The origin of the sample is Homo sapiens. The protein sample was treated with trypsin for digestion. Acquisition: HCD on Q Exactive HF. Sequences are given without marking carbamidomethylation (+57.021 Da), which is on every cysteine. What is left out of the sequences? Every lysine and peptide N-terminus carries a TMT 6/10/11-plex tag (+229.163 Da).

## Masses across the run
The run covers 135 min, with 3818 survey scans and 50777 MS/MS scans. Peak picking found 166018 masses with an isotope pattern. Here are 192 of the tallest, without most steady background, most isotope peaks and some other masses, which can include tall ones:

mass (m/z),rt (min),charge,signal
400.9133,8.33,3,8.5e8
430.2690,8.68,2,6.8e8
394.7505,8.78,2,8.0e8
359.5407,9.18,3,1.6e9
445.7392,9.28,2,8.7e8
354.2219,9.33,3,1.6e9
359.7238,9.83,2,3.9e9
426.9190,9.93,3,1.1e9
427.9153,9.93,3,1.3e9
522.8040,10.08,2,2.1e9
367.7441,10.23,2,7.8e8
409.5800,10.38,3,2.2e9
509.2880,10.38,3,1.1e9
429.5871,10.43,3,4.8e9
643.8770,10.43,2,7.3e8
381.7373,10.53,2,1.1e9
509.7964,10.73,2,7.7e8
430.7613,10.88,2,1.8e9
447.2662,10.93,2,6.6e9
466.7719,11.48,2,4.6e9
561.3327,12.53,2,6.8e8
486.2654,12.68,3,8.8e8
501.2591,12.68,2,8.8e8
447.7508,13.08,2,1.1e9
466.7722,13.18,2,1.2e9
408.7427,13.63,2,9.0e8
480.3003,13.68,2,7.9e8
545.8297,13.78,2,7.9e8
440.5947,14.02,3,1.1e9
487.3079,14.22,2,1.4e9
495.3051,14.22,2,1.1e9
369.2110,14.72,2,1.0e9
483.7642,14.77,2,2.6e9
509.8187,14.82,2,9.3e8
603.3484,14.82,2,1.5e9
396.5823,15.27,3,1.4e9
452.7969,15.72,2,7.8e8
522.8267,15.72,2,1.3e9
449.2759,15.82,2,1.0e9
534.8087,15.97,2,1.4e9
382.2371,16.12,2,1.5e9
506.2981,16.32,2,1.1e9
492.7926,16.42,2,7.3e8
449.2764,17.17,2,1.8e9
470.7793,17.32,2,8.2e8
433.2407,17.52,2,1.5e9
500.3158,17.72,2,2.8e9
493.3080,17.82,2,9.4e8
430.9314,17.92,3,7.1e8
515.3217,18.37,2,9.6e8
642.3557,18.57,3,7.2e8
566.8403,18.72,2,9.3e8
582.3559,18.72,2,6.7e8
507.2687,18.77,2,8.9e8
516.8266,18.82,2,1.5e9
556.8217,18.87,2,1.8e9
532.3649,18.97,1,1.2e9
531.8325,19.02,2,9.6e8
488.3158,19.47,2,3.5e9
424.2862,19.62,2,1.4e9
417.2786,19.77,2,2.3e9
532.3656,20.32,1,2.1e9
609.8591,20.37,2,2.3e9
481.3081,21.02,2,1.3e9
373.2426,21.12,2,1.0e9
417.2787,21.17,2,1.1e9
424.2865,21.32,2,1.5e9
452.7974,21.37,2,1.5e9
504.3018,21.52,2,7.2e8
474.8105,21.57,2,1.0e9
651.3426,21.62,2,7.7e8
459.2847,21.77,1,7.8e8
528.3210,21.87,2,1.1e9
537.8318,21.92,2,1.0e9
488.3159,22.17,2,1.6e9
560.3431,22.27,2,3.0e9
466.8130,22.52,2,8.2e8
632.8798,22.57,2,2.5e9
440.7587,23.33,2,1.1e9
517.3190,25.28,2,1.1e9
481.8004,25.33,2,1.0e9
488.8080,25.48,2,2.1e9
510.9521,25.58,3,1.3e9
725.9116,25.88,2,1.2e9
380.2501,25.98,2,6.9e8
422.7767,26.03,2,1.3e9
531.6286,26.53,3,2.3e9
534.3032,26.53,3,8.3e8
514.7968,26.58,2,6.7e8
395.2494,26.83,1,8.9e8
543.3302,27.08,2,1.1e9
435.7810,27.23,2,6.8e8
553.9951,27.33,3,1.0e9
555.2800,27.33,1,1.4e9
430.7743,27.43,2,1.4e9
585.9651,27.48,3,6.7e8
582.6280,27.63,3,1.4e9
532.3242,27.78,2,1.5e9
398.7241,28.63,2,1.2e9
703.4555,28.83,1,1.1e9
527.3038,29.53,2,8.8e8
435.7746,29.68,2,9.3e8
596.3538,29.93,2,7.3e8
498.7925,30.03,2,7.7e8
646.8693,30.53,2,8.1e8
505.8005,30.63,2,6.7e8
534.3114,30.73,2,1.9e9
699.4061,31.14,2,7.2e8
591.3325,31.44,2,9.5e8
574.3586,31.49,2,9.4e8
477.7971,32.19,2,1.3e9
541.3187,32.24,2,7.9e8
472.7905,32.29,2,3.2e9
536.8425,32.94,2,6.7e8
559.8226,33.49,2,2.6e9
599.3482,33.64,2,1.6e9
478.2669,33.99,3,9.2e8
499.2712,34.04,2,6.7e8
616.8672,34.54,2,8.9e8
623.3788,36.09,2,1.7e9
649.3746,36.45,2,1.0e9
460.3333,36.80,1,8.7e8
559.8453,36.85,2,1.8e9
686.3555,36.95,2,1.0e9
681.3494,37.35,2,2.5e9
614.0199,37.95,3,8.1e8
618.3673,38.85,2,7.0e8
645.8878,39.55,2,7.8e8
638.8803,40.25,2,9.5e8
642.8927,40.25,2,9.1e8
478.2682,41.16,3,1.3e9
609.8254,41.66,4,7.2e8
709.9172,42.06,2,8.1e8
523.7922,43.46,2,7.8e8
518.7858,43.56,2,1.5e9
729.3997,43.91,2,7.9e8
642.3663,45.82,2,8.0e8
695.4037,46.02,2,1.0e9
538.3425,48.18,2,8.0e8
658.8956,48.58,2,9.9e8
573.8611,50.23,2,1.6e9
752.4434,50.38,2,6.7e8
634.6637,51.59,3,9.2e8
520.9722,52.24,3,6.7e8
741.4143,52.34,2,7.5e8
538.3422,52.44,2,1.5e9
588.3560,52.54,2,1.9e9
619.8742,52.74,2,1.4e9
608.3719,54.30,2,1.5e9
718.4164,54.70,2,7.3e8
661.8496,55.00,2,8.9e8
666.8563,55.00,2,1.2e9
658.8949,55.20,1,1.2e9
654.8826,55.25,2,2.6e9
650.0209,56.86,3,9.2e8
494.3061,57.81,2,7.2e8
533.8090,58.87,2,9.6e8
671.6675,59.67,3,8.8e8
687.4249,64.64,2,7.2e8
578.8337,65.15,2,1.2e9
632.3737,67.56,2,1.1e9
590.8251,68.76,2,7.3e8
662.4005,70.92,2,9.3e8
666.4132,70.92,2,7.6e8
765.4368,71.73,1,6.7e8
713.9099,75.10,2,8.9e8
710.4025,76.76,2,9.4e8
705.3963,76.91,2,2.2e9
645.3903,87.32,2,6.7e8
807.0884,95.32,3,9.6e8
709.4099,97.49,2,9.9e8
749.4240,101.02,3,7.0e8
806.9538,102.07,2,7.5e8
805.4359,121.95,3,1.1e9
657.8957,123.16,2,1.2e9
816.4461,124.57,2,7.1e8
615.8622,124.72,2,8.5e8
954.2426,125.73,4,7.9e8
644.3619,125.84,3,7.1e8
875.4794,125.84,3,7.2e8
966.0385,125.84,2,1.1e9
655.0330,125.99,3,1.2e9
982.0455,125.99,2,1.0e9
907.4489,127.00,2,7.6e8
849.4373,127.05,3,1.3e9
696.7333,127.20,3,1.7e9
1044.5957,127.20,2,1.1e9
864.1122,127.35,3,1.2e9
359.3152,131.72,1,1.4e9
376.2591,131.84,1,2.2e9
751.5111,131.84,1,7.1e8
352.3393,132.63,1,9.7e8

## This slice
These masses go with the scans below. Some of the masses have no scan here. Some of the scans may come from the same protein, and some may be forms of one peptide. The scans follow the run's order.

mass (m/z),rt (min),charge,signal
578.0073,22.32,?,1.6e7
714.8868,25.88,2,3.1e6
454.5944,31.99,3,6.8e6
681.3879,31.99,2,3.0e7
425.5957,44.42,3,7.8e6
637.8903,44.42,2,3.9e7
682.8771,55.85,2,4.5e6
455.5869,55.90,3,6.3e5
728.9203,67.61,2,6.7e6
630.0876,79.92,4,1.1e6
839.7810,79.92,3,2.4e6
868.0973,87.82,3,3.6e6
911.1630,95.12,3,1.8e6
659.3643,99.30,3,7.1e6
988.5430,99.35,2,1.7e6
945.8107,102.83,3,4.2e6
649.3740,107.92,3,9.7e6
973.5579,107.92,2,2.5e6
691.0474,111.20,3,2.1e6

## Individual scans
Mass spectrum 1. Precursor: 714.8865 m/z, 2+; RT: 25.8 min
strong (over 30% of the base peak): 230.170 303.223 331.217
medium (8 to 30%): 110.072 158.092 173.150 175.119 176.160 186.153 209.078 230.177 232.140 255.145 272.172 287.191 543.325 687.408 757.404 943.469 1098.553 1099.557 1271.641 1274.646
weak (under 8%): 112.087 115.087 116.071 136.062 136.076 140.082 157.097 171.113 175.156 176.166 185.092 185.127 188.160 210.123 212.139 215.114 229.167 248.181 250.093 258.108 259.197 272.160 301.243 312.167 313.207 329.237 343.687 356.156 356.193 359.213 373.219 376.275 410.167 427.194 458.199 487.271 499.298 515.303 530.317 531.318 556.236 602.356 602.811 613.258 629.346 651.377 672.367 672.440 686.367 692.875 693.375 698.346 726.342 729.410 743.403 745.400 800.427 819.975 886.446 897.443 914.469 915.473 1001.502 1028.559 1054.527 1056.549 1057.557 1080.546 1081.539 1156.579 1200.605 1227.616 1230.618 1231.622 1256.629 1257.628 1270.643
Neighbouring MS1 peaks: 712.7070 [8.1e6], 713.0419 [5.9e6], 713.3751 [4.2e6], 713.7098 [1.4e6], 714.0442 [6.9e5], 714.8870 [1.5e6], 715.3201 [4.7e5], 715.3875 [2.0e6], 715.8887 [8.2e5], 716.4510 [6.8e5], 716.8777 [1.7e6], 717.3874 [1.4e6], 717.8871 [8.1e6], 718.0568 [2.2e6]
Putative IDs:
1. TPSNGAEGLTPR | very high
Labelled peaks: 112.087 -> R-NH3 immonium | 158.092 -> y1-NH3 | 175.119 -> y1 | 230.170 -> cleaved tag | 255.145 -> y2-NH3 | 258.108 -> int(GAE) | 272.160 -> int(GLT) | 272.172 -> y2 | 303.223 -> a1 | 331.217 -> b1 | 356.156 -> int(PSNG) | 356.193 -> y3-NH3 | 373.219 -> y3 | 427.194 -> int(PSNGA) | 515.303 -> b3 | 543.325 -> y5 | 556.236 -> int(PSNGAE) | 629.346 -> b4 | 672.367 -> y6 | 686.367 -> b5 | 729.410 -> a6 | 743.403 -> y7 | 757.404 -> b6 | 800.427 -> y8 | 886.446 -> b7 | 897.443 -> y9-NH3 | 914.469 -> y9 | 915.473 -> a8 | 943.469 -> b8 | 1001.502 -> y10 | 1028.559 -> a9 | 1056.549 -> b9 | 1057.557 -> b9 M+1 | 1080.546 -> y11-H2O | 1098.553 -> y11 | 1099.557 -> y11 M+1

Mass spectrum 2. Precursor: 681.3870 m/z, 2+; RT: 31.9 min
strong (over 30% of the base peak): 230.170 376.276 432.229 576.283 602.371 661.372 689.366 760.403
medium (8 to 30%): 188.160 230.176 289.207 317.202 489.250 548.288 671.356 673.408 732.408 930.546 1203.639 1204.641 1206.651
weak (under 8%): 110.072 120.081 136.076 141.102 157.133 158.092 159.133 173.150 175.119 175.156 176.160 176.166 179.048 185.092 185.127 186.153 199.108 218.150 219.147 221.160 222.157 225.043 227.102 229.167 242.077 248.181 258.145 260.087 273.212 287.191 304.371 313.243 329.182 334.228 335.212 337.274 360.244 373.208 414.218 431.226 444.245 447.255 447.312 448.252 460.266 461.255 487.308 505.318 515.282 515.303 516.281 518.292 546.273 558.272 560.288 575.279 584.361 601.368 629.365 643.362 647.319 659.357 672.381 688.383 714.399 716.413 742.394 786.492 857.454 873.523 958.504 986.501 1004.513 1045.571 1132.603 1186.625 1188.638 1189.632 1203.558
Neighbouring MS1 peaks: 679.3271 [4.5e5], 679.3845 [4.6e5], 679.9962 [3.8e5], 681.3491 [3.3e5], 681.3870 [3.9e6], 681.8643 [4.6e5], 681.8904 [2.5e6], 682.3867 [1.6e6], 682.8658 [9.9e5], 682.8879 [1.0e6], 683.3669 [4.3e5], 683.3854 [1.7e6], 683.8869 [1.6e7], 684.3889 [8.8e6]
Putative IDs:
1. SDGSLAPEK | very high
Labelled peaks: 157.133 -> int(LA-CO) | 185.127 -> int(LA) | 199.108 -> int(PE-CO) | 227.102 -> int(PE) | 230.170 -> cleaved tag | 242.077 -> int(DGS-H2O) | 258.145 -> int(GSL) | 260.087 -> int(DGS) | 289.207 -> a1 | 317.202 -> b1 | 329.182 -> int(GSLA) | 376.276 -> y1 | 414.218 -> b2-H2O | 432.229 -> b2 | 461.255 -> a3 | 487.308 -> y2-H2O | 489.250 -> b3 | 505.318 -> y2 | 548.288 -> a4 | 558.272 -> b4-H2O | 576.283 -> b4 | 584.361 -> y3-H2O | 602.371 -> y3 | 661.372 -> a5 | 671.356 -> b5-H2O | 672.381 -> p-H2O 2+ | 673.408 -> y4 | 689.366 -> b5 | 732.408 -> a6 | 742.394 -> b6-H2O | 760.403 -> b6 | 786.492 -> y5 | 857.454 -> b7 | 873.523 -> y6 | 930.546 -> y7 | 958.504 -> a8 | 986.501 -> b8 | 1045.571 -> y8

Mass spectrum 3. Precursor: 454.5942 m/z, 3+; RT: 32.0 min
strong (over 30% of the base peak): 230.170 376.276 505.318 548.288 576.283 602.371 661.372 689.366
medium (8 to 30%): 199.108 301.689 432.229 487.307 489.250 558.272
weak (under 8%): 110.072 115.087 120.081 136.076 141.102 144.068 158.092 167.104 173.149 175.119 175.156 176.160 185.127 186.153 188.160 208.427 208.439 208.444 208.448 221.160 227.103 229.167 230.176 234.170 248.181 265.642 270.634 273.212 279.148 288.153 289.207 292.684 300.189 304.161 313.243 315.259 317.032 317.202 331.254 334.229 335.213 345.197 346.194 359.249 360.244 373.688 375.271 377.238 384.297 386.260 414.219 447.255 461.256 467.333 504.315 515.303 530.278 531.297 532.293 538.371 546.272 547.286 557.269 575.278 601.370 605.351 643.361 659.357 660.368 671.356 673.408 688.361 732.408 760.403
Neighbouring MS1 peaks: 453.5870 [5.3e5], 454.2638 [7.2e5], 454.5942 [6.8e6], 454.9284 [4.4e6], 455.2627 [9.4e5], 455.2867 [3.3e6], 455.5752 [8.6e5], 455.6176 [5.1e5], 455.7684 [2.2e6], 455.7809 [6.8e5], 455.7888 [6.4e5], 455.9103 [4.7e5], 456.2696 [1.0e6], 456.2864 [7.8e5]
The same neutral mass as scan 2, at another charge and at about the same time. Recurring here: that scan's b3, b4, b5, b6, y1, y2, y3 and y4.
Putative IDs:
1. SDGSLAPEK | very high
Labelled peaks: 185.127 -> int(LA) | 199.108 -> int(PE-CO) | 227.103 -> int(PE) | 230.170 -> cleaved tag | 289.207 -> a1 | 292.684 -> y3-H2O 2+ | 301.689 -> y3 2+ | 317.202 -> b1 | 359.249 -> y1-NH3 | 376.276 -> y1 | 414.219 -> b2-H2O | 432.229 -> b2 | 461.256 -> a3 | 487.307 -> y2-H2O | 489.250 -> b3 | 505.318 -> y2 | 548.288 -> a4 | 558.272 -> b4-H2O | 576.283 -> b4 | 602.371 -> y3 | 661.372 -> a5 | 671.356 -> b5-H2O | 673.408 -> y4 | 689.366 -> b5 | 732.408 -> a6 | 760.403 -> b6

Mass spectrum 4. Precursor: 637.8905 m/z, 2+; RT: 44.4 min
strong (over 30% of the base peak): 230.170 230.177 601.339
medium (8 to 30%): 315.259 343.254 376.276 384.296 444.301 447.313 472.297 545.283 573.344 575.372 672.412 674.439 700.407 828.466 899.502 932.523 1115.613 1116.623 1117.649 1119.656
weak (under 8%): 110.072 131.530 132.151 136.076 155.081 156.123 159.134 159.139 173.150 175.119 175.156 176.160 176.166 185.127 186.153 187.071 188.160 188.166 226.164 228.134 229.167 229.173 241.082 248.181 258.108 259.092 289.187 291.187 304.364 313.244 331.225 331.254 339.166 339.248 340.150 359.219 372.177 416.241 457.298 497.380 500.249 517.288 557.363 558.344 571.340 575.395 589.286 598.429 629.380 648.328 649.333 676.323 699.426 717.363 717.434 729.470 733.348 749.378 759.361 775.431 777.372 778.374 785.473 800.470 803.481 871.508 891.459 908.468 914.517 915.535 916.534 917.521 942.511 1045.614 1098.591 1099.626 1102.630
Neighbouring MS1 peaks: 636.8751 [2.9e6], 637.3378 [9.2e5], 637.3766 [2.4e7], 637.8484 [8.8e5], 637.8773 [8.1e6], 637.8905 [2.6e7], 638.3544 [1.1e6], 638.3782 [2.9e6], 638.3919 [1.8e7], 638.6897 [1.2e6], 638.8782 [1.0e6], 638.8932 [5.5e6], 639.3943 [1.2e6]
Putative IDs:
1. LEEVQAK | very high
Labelled peaks: 228.134 -> int(VQ) | 230.170 -> cleaved tag | 241.082 -> int(EE-H2O) | 259.092 -> int(EE) | 315.259 -> a1 | 343.254 -> b1 | 376.276 -> y1 | 444.301 -> a2 | 447.313 -> y2 | 472.297 -> b2 | 557.363 -> y3-H2O | 558.344 -> y3-NH3 | 573.344 -> a3 | 575.372 -> y3 | 601.339 -> b3 | 629.380 -> p-NH3 2+ | 672.412 -> a4 | 674.439 -> y4 | 700.407 -> b4 | 785.473 -> y5-H2O | 800.470 -> a5 | 803.481 -> y5 | 828.466 -> b5 | 871.508 -> a6 | 899.502 -> b6 | 914.517 -> y6-H2O | 932.523 -> y6

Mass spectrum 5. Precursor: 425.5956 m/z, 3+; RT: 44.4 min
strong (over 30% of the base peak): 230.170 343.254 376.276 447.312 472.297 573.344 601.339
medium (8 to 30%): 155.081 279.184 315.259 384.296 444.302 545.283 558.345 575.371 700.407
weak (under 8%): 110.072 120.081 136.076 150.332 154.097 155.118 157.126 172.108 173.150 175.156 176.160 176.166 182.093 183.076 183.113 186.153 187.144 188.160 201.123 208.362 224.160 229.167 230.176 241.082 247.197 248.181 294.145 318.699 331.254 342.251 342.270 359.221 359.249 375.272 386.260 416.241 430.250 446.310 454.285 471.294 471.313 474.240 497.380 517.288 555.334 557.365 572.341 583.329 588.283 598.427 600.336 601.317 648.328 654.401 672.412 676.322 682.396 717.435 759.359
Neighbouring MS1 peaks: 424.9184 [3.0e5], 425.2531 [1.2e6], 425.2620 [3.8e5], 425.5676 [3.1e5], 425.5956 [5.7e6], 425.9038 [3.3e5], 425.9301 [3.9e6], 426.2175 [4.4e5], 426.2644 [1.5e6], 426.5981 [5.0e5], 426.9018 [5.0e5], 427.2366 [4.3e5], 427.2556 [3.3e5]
The same neutral mass as scan 4, at another charge and at about the same time. Shared peaks include scan 4's b1, b2, b3, b4, y1, y2 and y3.
Putative IDs:
1. LEEVQAK | very high
Labelled peaks: 224.160 -> y2 2+ | 230.170 -> cleaved tag | 315.259 -> a1 | 343.254 -> b1 | 359.249 -> y1-NH3 | 376.276 -> y1 | 444.302 -> a2 | 447.312 -> y2 | 454.285 -> b2-H2O | 472.297 -> b2 | 557.365 -> y3-H2O | 558.345 -> y3-NH3 | 573.344 -> a3 | 575.371 -> y3 | 583.329 -> b3-H2O | 601.339 -> b3 | 672.412 -> a4 | 682.396 -> b4-H2O | 700.407 -> b4

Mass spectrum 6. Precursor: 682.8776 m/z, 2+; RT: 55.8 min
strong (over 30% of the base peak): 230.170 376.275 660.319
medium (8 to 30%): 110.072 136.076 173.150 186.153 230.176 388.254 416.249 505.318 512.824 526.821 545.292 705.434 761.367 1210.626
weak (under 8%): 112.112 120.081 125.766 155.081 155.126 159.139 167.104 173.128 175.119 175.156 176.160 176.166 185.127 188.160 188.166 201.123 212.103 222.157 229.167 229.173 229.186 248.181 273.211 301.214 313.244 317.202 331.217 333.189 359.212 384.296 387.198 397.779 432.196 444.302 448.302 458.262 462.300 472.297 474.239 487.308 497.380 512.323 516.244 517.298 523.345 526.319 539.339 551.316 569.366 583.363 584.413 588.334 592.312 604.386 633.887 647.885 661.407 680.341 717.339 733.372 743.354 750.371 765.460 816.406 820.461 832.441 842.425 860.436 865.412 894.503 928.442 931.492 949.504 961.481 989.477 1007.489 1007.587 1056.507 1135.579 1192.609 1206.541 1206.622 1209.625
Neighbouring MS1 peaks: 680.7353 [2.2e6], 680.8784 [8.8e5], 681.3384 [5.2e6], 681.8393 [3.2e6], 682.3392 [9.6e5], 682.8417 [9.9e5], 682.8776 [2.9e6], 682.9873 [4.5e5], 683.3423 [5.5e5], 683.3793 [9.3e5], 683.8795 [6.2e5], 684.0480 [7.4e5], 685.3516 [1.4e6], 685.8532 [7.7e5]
Putative IDs:
1. WEDTVEK | very high
Labelled peaks: 230.170 -> cleaved tag | 376.275 -> y1 | 388.254 -> a1 | 416.249 -> b1 | 487.308 -> y2-H2O | 505.318 -> y2 | 517.298 -> a2 | 545.292 -> b2 | 604.386 -> y3 | 660.319 -> b3 | 705.434 -> y4 | 733.372 -> a4 | 743.354 -> b4-H2O | 761.367 -> b4 | 820.461 -> y5 | 832.441 -> a5 | 842.425 -> b5-H2O | 860.436 -> b5 | 931.492 -> y6-H2O | 949.504 -> y6 | 961.481 -> a6 | 989.477 -> b6

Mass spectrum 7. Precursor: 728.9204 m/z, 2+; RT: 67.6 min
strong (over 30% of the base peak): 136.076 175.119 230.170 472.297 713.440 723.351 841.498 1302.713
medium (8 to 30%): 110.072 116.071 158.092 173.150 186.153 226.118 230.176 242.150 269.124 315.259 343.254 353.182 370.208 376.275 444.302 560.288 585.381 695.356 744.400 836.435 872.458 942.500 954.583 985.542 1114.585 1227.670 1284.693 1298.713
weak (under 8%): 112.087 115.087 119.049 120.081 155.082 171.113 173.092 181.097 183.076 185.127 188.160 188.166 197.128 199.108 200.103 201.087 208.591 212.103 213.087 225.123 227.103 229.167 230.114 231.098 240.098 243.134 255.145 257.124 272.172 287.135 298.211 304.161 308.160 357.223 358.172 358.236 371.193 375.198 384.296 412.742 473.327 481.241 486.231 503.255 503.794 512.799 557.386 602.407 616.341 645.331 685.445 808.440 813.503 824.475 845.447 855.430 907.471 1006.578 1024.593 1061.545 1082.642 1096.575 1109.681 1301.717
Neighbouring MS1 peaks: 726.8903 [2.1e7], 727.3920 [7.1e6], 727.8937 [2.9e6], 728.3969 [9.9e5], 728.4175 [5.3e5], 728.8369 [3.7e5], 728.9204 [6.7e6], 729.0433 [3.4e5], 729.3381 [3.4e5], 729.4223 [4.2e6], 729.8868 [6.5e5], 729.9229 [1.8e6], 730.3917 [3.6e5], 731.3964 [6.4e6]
Putative IDs:
1. LELQQLQAER | very high
Labelled peaks: 112.087 -> R-NH3 immonium | 158.092 -> y1-NH3 | 175.119 -> y1 | 230.170 -> cleaved tag | 287.135 -> y2-NH3 | 304.161 -> y2 | 315.259 -> a1 | 343.254 -> b1 | 353.182 -> int(ELQ-H2O) | 358.172 -> y3-NH3 | 370.208 -> int(LQQ) | 371.193 -> int(ELQ) | 375.198 -> y3 | 444.302 -> a2 | 472.297 -> b2 | 486.231 -> y4-NH3 | 503.255 -> y4 | 557.386 -> a3 | 585.381 -> b3 | 616.341 -> y5 | 685.445 -> a4 | 713.440 -> b4 | 744.400 -> y6 | 813.503 -> a5 | 824.475 -> b5-NH3 | 841.498 -> b5 | 855.430 -> y7-NH3 | 872.458 -> y7 | 954.583 -> b6 | 985.542 -> y8 | 1082.642 -> b7 | 1096.575 -> y9-H2O | 1114.585 -> y9

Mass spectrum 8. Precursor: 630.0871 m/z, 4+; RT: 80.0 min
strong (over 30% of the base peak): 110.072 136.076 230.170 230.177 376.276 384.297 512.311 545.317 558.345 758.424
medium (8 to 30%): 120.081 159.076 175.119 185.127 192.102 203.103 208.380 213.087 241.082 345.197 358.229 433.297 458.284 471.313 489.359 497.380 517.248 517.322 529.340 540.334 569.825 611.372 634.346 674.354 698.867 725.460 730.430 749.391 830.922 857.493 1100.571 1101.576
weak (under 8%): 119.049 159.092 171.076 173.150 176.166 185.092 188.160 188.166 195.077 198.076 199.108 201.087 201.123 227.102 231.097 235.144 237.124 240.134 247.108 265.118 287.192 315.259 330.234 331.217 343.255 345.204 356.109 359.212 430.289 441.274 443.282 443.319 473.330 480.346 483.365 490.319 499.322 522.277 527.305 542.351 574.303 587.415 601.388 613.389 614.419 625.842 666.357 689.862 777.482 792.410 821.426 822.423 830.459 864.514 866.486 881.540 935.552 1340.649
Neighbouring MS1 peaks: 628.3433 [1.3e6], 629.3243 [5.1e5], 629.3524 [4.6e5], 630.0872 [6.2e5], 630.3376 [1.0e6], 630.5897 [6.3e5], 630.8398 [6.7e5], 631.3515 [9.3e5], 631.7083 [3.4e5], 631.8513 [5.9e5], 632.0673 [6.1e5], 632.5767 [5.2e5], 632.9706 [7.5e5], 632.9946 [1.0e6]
Putative IDs:
1. GAISAEVYTEEDAASYVRK | very high
Labelled peaks: 136.076 -> Y immonium | 159.076 -> int(SA) | 185.127 -> int(AI) | 201.087 -> int(AE) | 201.123 -> int(IS) | 203.103 -> int(TE-CO) | 213.087 -> int(TE-H2O) | 230.170 -> cleaved tag | 231.097 -> int(TE) | 237.124 -> int(YT-CO) | 247.108 -> int(YT-H2O) | 265.118 -> int(YT) | 287.192 -> b1 | 330.234 -> a2 | 358.229 -> b2 | 376.276 -> y1 | 441.274 -> y5 2+ | 443.319 -> a3 | 471.313 -> b3 | 512.311 -> y7 2+ | 540.334 -> b4-H2O | 558.345 -> b4 | 569.825 -> y8 2+ | 611.372 -> b5-H2O | 614.419 -> y3-NH3 | 634.346 -> y9 2+ | 689.862 -> y10-H2O 2+ | 698.867 -> y10 2+ | 730.430 -> a6 | 749.391 -> y11 2+ | 758.424 -> b6 | 777.482 -> y4-NH3 | 830.922 -> y12 2+ | 857.493 -> b7 | 864.514 -> y5-NH3 | 881.540 -> y5 | 935.552 -> y6-NH3

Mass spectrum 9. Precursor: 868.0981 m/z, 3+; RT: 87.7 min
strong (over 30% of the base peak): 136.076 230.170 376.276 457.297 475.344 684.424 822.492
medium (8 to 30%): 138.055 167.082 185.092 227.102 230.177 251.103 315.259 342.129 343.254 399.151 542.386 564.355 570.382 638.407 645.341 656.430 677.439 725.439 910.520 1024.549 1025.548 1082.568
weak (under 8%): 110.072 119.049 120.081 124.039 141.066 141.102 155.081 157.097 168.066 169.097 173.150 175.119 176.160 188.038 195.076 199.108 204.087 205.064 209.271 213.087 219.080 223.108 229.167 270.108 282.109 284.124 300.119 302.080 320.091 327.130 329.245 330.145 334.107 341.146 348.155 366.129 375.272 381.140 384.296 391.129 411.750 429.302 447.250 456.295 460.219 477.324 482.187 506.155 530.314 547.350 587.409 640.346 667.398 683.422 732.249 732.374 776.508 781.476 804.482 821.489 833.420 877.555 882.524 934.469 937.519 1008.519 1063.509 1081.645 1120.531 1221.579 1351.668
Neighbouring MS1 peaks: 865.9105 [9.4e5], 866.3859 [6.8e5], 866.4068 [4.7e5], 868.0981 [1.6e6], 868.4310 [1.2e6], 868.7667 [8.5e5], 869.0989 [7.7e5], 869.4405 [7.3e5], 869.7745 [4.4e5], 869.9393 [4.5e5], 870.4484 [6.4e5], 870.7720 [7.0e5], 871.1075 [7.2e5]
Putative IDs:
1. LNINPEDGM(+15.99)ADYSDPSYVK | very high
Labelled peaks: 136.076 -> Y immonium | 157.097 -> int(PS-CO) | 167.082 -> int(PS-H2O) | 185.092 -> int(PS) | 199.108 -> int(PE-CO) | 205.064 -> int(GM(+15.99)) | 213.087 -> int(DP) | 219.080 -> int(M(+15.99)A) | 223.108 -> int(YS-CO) | 227.102 -> int(PE) | 230.170 -> cleaved tag | 251.103 -> int(YS) | 282.109 -> int(SDP-H2O) | 300.119 -> int(SDP) | 315.259 -> a1 | 320.091 -> int(DGM(+15.99)) | 330.145 -> int(PSY-H2O) | 334.107 -> int(M(+15.99)AD) | 341.146 -> int(NPE) | 342.129 -> int(PED) | 343.254 -> b1 | 348.155 -> int(PSY) | 366.129 -> int(DYS) | 376.276 -> y1 | 391.129 -> int(DGM(+15.99)A) | 399.151 -> int(PEDG) | 411.750 -> y5 2+ | 429.302 -> a2 | 457.297 -> b2 | 475.344 -> y2 | 542.386 -> a3 | 570.382 -> b3 | 638.407 -> y3 | 656.430 -> a4 | 667.398 -> b4-NH3 | 684.424 -> b4 | 725.439 -> y4 | 781.476 -> b5 | 804.482 -> y5-H2O | 822.492 -> y5 | 882.524 -> a6 | 910.520 -> b6 | 937.519 -> y6 | 1008.519 -> b7-NH3 | 1024.549 -> y7 | 1025.548 -> b7 | 1082.568 -> b8 | 1351.668 -> b11-CH4SO

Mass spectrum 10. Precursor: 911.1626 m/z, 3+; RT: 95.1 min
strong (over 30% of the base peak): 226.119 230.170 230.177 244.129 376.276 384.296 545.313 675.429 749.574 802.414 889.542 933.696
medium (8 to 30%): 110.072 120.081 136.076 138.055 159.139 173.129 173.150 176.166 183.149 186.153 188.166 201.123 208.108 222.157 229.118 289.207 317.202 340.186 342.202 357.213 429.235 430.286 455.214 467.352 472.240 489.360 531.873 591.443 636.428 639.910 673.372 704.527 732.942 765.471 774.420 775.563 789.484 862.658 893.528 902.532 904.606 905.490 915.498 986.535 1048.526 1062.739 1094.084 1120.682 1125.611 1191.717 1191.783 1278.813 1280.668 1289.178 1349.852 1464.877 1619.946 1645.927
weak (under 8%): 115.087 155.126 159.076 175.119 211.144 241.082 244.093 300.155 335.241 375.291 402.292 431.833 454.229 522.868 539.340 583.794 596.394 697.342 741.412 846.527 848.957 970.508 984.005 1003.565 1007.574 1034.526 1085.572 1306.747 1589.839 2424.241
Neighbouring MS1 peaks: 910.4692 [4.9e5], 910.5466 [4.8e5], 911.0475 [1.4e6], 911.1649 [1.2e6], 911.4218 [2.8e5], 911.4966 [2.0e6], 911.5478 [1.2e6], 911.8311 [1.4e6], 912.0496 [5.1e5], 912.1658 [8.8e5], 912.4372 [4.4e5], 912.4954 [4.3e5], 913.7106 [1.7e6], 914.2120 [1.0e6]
Putative IDs:
1. SLDQEIARPLENENQEFLK | very high
Labelled peaks: 120.081 -> F immonium | 230.170 -> cleaved tag | 289.207 -> a1 | 317.202 -> b1 | 340.186 -> int(PLE) | 376.276 -> y1 | 402.292 -> a2 | 430.286 -> b2 | 454.229 -> int(PLEN) | 489.360 -> y2 | 545.313 -> b3 | 636.428 -> y3 | 673.372 -> b4 | 741.412 -> b11 2+ | 765.471 -> y4 | 774.420 -> a5 | 802.414 -> b5 | 893.528 -> y5 | 905.490 -> p-NH3 3+ | 915.498 -> b6 | 984.005 -> b15 2+ | 986.535 -> b7 | 1007.574 -> y6 | 1048.526 -> b16 2+ | 1085.572 -> y16-NH3 2+ | 1094.084 -> y16 2+ | 1125.611 -> b8-NH3 | 1589.839 -> y11

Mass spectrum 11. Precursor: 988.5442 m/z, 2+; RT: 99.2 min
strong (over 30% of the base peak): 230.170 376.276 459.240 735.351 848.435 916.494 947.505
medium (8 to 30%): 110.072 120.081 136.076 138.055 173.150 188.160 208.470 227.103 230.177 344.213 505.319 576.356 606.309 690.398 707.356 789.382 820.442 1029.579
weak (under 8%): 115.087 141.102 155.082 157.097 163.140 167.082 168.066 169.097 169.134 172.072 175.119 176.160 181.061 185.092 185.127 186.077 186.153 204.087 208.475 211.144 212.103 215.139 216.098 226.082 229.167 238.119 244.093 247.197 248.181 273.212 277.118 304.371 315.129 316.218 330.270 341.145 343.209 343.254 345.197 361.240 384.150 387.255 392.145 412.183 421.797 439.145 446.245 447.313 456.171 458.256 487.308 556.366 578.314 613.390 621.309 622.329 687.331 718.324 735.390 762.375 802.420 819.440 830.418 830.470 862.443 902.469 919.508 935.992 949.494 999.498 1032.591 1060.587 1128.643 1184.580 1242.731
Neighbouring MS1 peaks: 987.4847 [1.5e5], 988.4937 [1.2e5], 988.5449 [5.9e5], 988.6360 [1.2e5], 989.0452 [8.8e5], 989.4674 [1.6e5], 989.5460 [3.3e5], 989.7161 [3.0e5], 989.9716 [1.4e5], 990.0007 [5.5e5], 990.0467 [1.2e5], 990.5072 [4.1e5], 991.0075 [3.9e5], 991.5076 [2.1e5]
Putative IDs:
1. NDFEIVLPENAEK | very high
Labelled peaks: 120.081 -> F immonium | 211.144 -> int(LP) | 216.098 -> int(EN-CO) | 226.082 -> int(EN-H2O) | 227.103 -> int(PE) | 230.170 -> cleaved tag | 244.093 -> int(EN) | 277.118 -> int(FE) | 315.129 -> int(ENA) | 316.218 -> a1 | 341.145 -> int(PEN) | 344.213 -> b1 | 376.276 -> y1 | 392.145 -> int(DFE) | 412.183 -> int(PENA) | 459.240 -> b2 | 487.308 -> y2-H2O | 505.319 -> y2 | 576.356 -> y3 | 578.314 -> a3 | 606.309 -> b3 | 690.398 -> y4 | 707.356 -> a4 | 718.324 -> b4-NH3 | 735.351 -> b4 | 802.420 -> y5-NH3 | 819.440 -> y5 | 820.442 -> a5 | 830.418 -> b5-H2O | 848.435 -> b5 | 916.494 -> y6 | 919.508 -> a6 | 947.505 -> b6 | 1029.579 -> y7 | 1032.591 -> a7 | 1060.587 -> b7 | 1128.643 -> y8

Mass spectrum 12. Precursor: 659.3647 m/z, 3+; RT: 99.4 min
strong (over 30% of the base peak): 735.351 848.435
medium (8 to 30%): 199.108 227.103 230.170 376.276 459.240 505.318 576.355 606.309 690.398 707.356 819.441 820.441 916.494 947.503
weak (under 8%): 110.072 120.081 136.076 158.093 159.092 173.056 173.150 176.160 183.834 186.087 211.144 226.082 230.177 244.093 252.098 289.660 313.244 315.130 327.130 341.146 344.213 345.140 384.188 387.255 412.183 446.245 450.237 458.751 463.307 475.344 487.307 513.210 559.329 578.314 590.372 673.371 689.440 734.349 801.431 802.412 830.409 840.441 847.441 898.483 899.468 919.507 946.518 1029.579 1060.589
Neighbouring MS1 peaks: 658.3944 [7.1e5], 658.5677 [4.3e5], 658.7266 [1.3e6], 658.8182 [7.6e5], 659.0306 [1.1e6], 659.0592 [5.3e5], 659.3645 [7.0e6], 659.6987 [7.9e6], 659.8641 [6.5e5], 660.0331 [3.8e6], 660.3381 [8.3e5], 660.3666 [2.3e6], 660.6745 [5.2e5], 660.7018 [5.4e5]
Same neutral mass as scan 11, in a different charge state and at about the same time. Shared peaks include that scan's b7, y1, y2, y3, y4, y5, y6 and y7.
Putative IDs:
1. NDFEIVLPENAEK | very high
Labelled peaks: 120.081 -> F immonium | 158.093 -> int(NA-CO) | 186.087 -> int(NA) | 199.108 -> int(PE-CO) | 211.144 -> int(LP) | 226.082 -> int(EN-H2O) | 227.103 -> int(PE) | 230.170 -> cleaved tag | 244.093 -> int(EN) | 315.130 -> int(ENA) | 341.146 -> int(PEN) | 344.213 -> b1 | 376.276 -> y1 | 412.183 -> int(PENA) | 450.237 -> y6-NH3 2+ | 458.751 -> y6 2+ | 459.240 -> b2 | 487.307 -> y2-H2O | 505.318 -> y2 | 559.329 -> y3-NH3 | 576.355 -> y3 | 578.314 -> a3 | 606.309 -> b3 | 673.371 -> y4-NH3 | 690.398 -> y4 | 707.356 -> a4 | 735.351 -> b4 | 801.431 -> y5-H2O | 802.412 -> y5-NH3 | 819.441 -> y5 | 820.441 -> a5 | 848.435 -> b5 | 898.483 -> y6-H2O | 899.468 -> y6-NH3 | 916.494 -> y6 | 919.507 -> a6 | 947.503 -> b6 | 1029.579 -> y7 | 1060.589 -> b7

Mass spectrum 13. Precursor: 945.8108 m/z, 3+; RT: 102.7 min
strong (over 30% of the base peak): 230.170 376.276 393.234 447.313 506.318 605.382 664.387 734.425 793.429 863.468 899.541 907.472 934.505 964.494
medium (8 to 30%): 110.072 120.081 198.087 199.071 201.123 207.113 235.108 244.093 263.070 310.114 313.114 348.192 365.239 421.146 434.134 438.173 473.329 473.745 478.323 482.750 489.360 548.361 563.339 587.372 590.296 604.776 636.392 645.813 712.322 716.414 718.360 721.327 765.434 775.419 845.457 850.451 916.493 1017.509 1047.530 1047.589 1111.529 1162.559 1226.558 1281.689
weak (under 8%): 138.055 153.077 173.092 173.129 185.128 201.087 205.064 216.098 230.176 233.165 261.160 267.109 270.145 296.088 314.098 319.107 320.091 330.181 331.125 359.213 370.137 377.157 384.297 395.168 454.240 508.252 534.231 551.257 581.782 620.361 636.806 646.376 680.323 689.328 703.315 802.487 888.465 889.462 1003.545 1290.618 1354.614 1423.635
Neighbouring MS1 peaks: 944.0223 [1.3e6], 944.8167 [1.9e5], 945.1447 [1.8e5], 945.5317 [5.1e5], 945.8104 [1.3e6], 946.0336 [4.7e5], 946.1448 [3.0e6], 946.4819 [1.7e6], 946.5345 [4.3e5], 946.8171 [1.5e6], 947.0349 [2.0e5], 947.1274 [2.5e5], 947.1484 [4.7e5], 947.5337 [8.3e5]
Putative IDs:
1. YIGTEGGGM(+15.99)DQSISFLAEEGTAK | very high
Labelled peaks: 120.081 -> F immonium | 173.092 -> int(TA) | 173.129 -> int(SI-CO) | 185.128 -> int(LA) | 198.087 -> int(QS-H2O) | 201.087 -> int(AE) | 201.123 -> int(SI) | 205.064 -> int(GM(+15.99)) | 207.113 -> int(SF-CO) | 216.098 -> int(QS) | 230.170 -> cleaved tag | 233.165 -> int(FL-CO) | 235.108 -> int(SF) | 244.093 -> int(DQ) | 261.160 -> int(FL) | 263.070 -> int(M(+15.99)D) | 313.114 -> int(DQS-H2O) | 319.107 -> int(GGGM(+15.99)) | 320.091 -> int(GM(+15.99)D) | 330.181 -> int(ISF-H2O) | 331.125 -> int(DQS) | 348.192 -> int(ISF) | 365.239 -> a1 | 376.276 -> y1 | 393.234 -> b1 | 447.313 -> y2 | 478.323 -> a2 | 506.318 -> b2 | 548.361 -> y3 | 563.339 -> b3 | 587.372 -> y4-H2O | 605.382 -> y4 | 636.392 -> a4 | 646.376 -> b4-H2O | 664.387 -> b4 | 716.414 -> y5-H2O | 734.425 -> y5 | 765.434 -> a5 | 775.419 -> b5-H2O | 793.429 -> b5 | 845.457 -> y6-H2O | 850.451 -> b6 | 863.468 -> y6 | 889.462 -> b7-H2O | 907.472 -> b7 | 916.493 -> y7-H2O | 934.505 -> y7 | 964.494 -> b8 | 1047.530 -> b9-CH4SO | 1047.589 -> y8 | 1111.529 -> b9 | 1162.559 -> b10-CH4SO | 1226.558 -> b10 | 1281.689 -> y10 | 1290.618 -> b11-CH4SO | 1354.614 -> b11 | 1423.635 -> b12-H2O

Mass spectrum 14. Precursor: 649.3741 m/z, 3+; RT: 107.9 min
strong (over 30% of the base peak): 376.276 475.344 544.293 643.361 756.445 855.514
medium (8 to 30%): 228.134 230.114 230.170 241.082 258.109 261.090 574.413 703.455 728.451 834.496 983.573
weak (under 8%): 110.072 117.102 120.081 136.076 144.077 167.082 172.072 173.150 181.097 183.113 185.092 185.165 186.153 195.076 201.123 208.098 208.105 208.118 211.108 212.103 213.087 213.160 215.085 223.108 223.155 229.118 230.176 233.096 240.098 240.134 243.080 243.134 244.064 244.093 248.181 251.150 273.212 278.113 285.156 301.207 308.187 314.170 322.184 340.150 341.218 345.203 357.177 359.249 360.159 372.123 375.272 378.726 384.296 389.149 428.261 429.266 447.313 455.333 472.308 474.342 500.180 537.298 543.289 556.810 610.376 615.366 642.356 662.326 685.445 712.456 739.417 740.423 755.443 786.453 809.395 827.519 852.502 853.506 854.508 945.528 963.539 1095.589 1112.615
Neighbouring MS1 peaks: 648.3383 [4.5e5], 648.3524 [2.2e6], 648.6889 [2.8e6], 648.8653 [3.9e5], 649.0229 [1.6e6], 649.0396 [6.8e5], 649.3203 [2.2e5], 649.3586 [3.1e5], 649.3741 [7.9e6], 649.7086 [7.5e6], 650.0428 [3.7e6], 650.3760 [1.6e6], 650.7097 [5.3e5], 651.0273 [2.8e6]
Putative IDs:
1. AQDVLVQEMEVVK | very high
Labelled peaks: 185.165 -> int(VL-CO) | 201.123 -> int(EV-CO) | 211.108 -> int(EV-H2O) | 213.160 -> int(VL) | 228.134 -> int(VQ) | 229.118 -> int(EV) | 230.114 -> int(QE-CO) | 230.170 -> cleaved tag | 233.096 -> int(EM-CO) | 240.098 -> int(QE-H2O) | 243.080 -> int(EM-H2O) | 244.093 -> int(QD) | 258.109 -> int(QE) | 261.090 -> int(EM) | 273.212 -> a1 | 301.207 -> b1 | 341.218 -> int(LVQ) | 357.177 -> int(VQE) | 359.249 -> y1-NH3 | 360.159 -> int(MEV) | 376.276 -> y1 | 389.149 -> int(QEM) | 429.266 -> b2 | 475.344 -> y2 | 537.298 -> y7-H2O 2+ | 544.293 -> b3 | 574.413 -> y3 | 615.366 -> a4 | 643.361 -> b4 | 685.445 -> y4-H2O | 703.455 -> y4 | 728.451 -> a5 | 739.417 -> b5-NH3 | 756.445 -> b5 | 827.519 -> a6 | 834.496 -> y5 | 855.514 -> b6 | 945.528 -> y6-H2O | 963.539 -> y6 | 983.573 -> b7 | 1095.589 -> b8-NH3 | 1112.615 -> b8

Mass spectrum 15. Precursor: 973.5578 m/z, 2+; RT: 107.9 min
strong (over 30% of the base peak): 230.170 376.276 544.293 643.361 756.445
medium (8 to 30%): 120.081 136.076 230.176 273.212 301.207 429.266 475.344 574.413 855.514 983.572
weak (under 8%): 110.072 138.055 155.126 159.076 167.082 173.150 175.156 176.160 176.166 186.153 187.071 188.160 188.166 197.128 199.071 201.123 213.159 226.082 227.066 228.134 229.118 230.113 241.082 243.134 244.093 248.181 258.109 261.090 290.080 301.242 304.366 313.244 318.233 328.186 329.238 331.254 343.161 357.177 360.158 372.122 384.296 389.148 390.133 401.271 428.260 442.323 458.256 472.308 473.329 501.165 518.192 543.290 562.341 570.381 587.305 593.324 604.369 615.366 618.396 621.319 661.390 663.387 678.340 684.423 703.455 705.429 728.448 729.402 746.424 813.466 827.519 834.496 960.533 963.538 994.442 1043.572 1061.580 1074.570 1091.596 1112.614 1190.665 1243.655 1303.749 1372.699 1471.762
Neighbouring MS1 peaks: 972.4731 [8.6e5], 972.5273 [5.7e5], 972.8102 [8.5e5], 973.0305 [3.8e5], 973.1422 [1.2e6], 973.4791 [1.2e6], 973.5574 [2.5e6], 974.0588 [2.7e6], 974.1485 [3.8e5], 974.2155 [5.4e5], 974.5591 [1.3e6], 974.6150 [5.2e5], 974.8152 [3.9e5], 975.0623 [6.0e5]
The same neutral mass as scan 14, at another charge and at about the same time. Recurring here: that scan's b7, b8, y1, y2, y3, y4, y5 and y6.
Putative IDs:
1. AQDVLVQEMEVVK | very high
Labelled peaks: 201.123 -> int(EV-CO) | 213.159 -> int(VL) | 228.134 -> int(VQ) | 229.118 -> int(EV) | 230.113 -> int(QE-CO) | 230.170 -> cleaved tag | 244.093 -> int(QD) | 258.109 -> int(QE) | 261.090 -> int(EM) | 273.212 -> a1 | 301.207 -> b1 | 328.186 -> int(DVL) | 343.161 -> int(QDV) | 357.177 -> int(VQE) | 360.158 -> int(MEV) | 372.122 -> int(EME-H2O) | 376.276 -> y1 | 389.148 -> int(QEM) | 390.133 -> int(EME) | 401.271 -> a2 | 429.266 -> b2 | 475.344 -> y2 | 518.192 -> int(QEME) | 544.293 -> b3 | 574.413 -> y3 | 615.366 -> a4 | 643.361 -> b4 | 703.455 -> y4 | 728.448 -> a5 | 756.445 -> b5 | 827.519 -> a6 | 834.496 -> y5 | 855.514 -> b6 | 963.538 -> y6 | 983.572 -> b7 | 1074.570 -> y7-NH3 | 1091.596 -> y7 | 1112.614 -> b8 | 1190.665 -> y8 | 1243.655 -> b9 | 1303.749 -> y9 | 1372.699 -> b10 | 1471.762 -> b11
Probable co-eluting peptide: VIQNEFTVGEECELETM(+15.99)TGEK, charge 3, m/z 973.15; its peaks: 442.323 -> b2 | 562.341 -> y3 | 570.381 -> b3 | 663.387 -> y4 | 684.423 -> b4 | 813.466 -> b5 | 960.533 -> b6 | 1061.580 -> b7

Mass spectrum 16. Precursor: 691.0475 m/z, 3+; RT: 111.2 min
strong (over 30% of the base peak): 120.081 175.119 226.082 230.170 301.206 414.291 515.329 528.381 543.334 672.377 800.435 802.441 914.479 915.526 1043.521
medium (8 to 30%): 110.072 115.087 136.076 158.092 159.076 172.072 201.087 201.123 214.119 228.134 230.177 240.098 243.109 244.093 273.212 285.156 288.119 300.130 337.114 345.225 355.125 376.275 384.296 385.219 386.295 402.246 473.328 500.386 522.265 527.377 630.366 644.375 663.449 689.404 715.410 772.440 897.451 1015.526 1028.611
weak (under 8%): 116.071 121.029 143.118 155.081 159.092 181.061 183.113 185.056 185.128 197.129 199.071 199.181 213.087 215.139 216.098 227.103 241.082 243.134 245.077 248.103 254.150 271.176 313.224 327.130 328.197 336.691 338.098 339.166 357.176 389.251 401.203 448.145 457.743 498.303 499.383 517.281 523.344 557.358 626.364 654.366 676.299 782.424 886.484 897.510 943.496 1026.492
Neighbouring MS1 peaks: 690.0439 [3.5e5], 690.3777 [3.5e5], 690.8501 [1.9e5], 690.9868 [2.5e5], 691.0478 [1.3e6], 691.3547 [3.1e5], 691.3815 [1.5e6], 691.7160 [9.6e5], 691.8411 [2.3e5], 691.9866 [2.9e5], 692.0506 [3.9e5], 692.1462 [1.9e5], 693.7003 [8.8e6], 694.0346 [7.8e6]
Putative IDs:
1. ALEEQNELLSAELGGLR | very high
Labelled peaks: 158.092 -> y1-NH3 | 159.076 -> int(SA) | 175.119 -> y1 | 183.113 -> int(LS-H2O) | 201.087 -> int(AE) | 201.123 -> int(LS) | 215.139 -> int(LE-CO) | 216.098 -> int(NE-CO) | 226.082 -> int(NE-H2O) | 228.134 -> int(LGG) | 230.170 -> cleaved tag | 243.109 -> int(QN) | 243.134 -> int(LE) | 244.093 -> int(NE) | 271.176 -> y2-NH3 | 273.212 -> a1 | 288.119 -> int(SAE) | 301.206 -> b1 | 328.197 -> y3-NH3 | 339.166 -> int(NEL-H2O) | 345.225 -> y3 | 357.176 -> int(NEL) | 385.219 -> y4-NH3 | 386.295 -> a2 | 401.203 -> int(LSAE) | 402.246 -> y4 | 414.291 -> b2 | 498.303 -> y5-NH3 | 515.329 -> y5 | 543.334 -> b3 | 626.364 -> y6-H2O | 644.375 -> y6 | 654.366 -> b4-H2O | 672.377 -> b4 | 715.410 -> y7 | 772.440 -> a5 | 782.424 -> b5-H2O | 800.435 -> b5 | 802.441 -> y8 | 886.484 -> a6 | 897.451 -> b6-NH3 | 897.510 -> y9-H2O | 914.479 -> b6 | 915.526 -> y9 | 1015.526 -> a7 | 1026.492 -> b7-NH3 | 1028.611 -> y10 | 1043.521 -> b7

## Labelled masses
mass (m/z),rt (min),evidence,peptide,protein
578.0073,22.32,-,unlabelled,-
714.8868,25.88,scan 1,TPSNGAEGLTPR,CDC5L
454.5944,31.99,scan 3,SDGSLAPEK,GALK2
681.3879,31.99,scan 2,SDGSLAPEK,GALK2
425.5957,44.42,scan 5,LEEVQAK,GALK2
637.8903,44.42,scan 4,LEEVQAK,GALK2
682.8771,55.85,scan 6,WEDTVEK,NES
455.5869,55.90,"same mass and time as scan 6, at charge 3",WEDTVEK,NES
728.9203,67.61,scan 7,LELQQLQAER,NES
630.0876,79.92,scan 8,GAISAEVYTEEDAASYVRK,PRKAR1A
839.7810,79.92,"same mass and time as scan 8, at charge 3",GAISAEVYTEEDAASYVRK,PRKAR1A
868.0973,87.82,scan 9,LNINPEDGM(+15.99)ADYSDPSYVK,CDC5L
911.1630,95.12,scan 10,SLDQEIARPLENENQEFLK,NES
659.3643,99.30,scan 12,NDFEIVLPENAEK,CDC5L
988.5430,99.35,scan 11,NDFEIVLPENAEK,CDC5L
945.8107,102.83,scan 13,YIGTEGGGM(+15.99)DQSISFLAEEGTAK,GALK2
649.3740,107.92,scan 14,AQDVLVQEMEVVK,CDC5L
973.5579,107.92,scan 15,AQDVLVQEMEVVK,CDC5L
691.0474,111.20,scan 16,ALEEQNELLSAELGGLR,NES

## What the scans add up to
- Scans 1, 9, 11, 12, 14 and 15: 4 peptides of Cell division cycle 5-like protein (CDC5L, Q99459). These scans cover residues 415-426, 448-466, 488-500 and 632-644 of its 802 residues.
- Scans 2, 3, 4, 5 and 13: 3 peptides of N-acetylgalactosamine kinase (GALK2, Q01415). These scans cover residues 181-203, 268-274 and 432-440 of its 458 residues.
- Scans 6, 7, 10 and 16: 4 peptides of Nestin (NES, P48681). These scans cover residues 28-44, 223-232, 790-808 and 951-957 of its 1621 residues.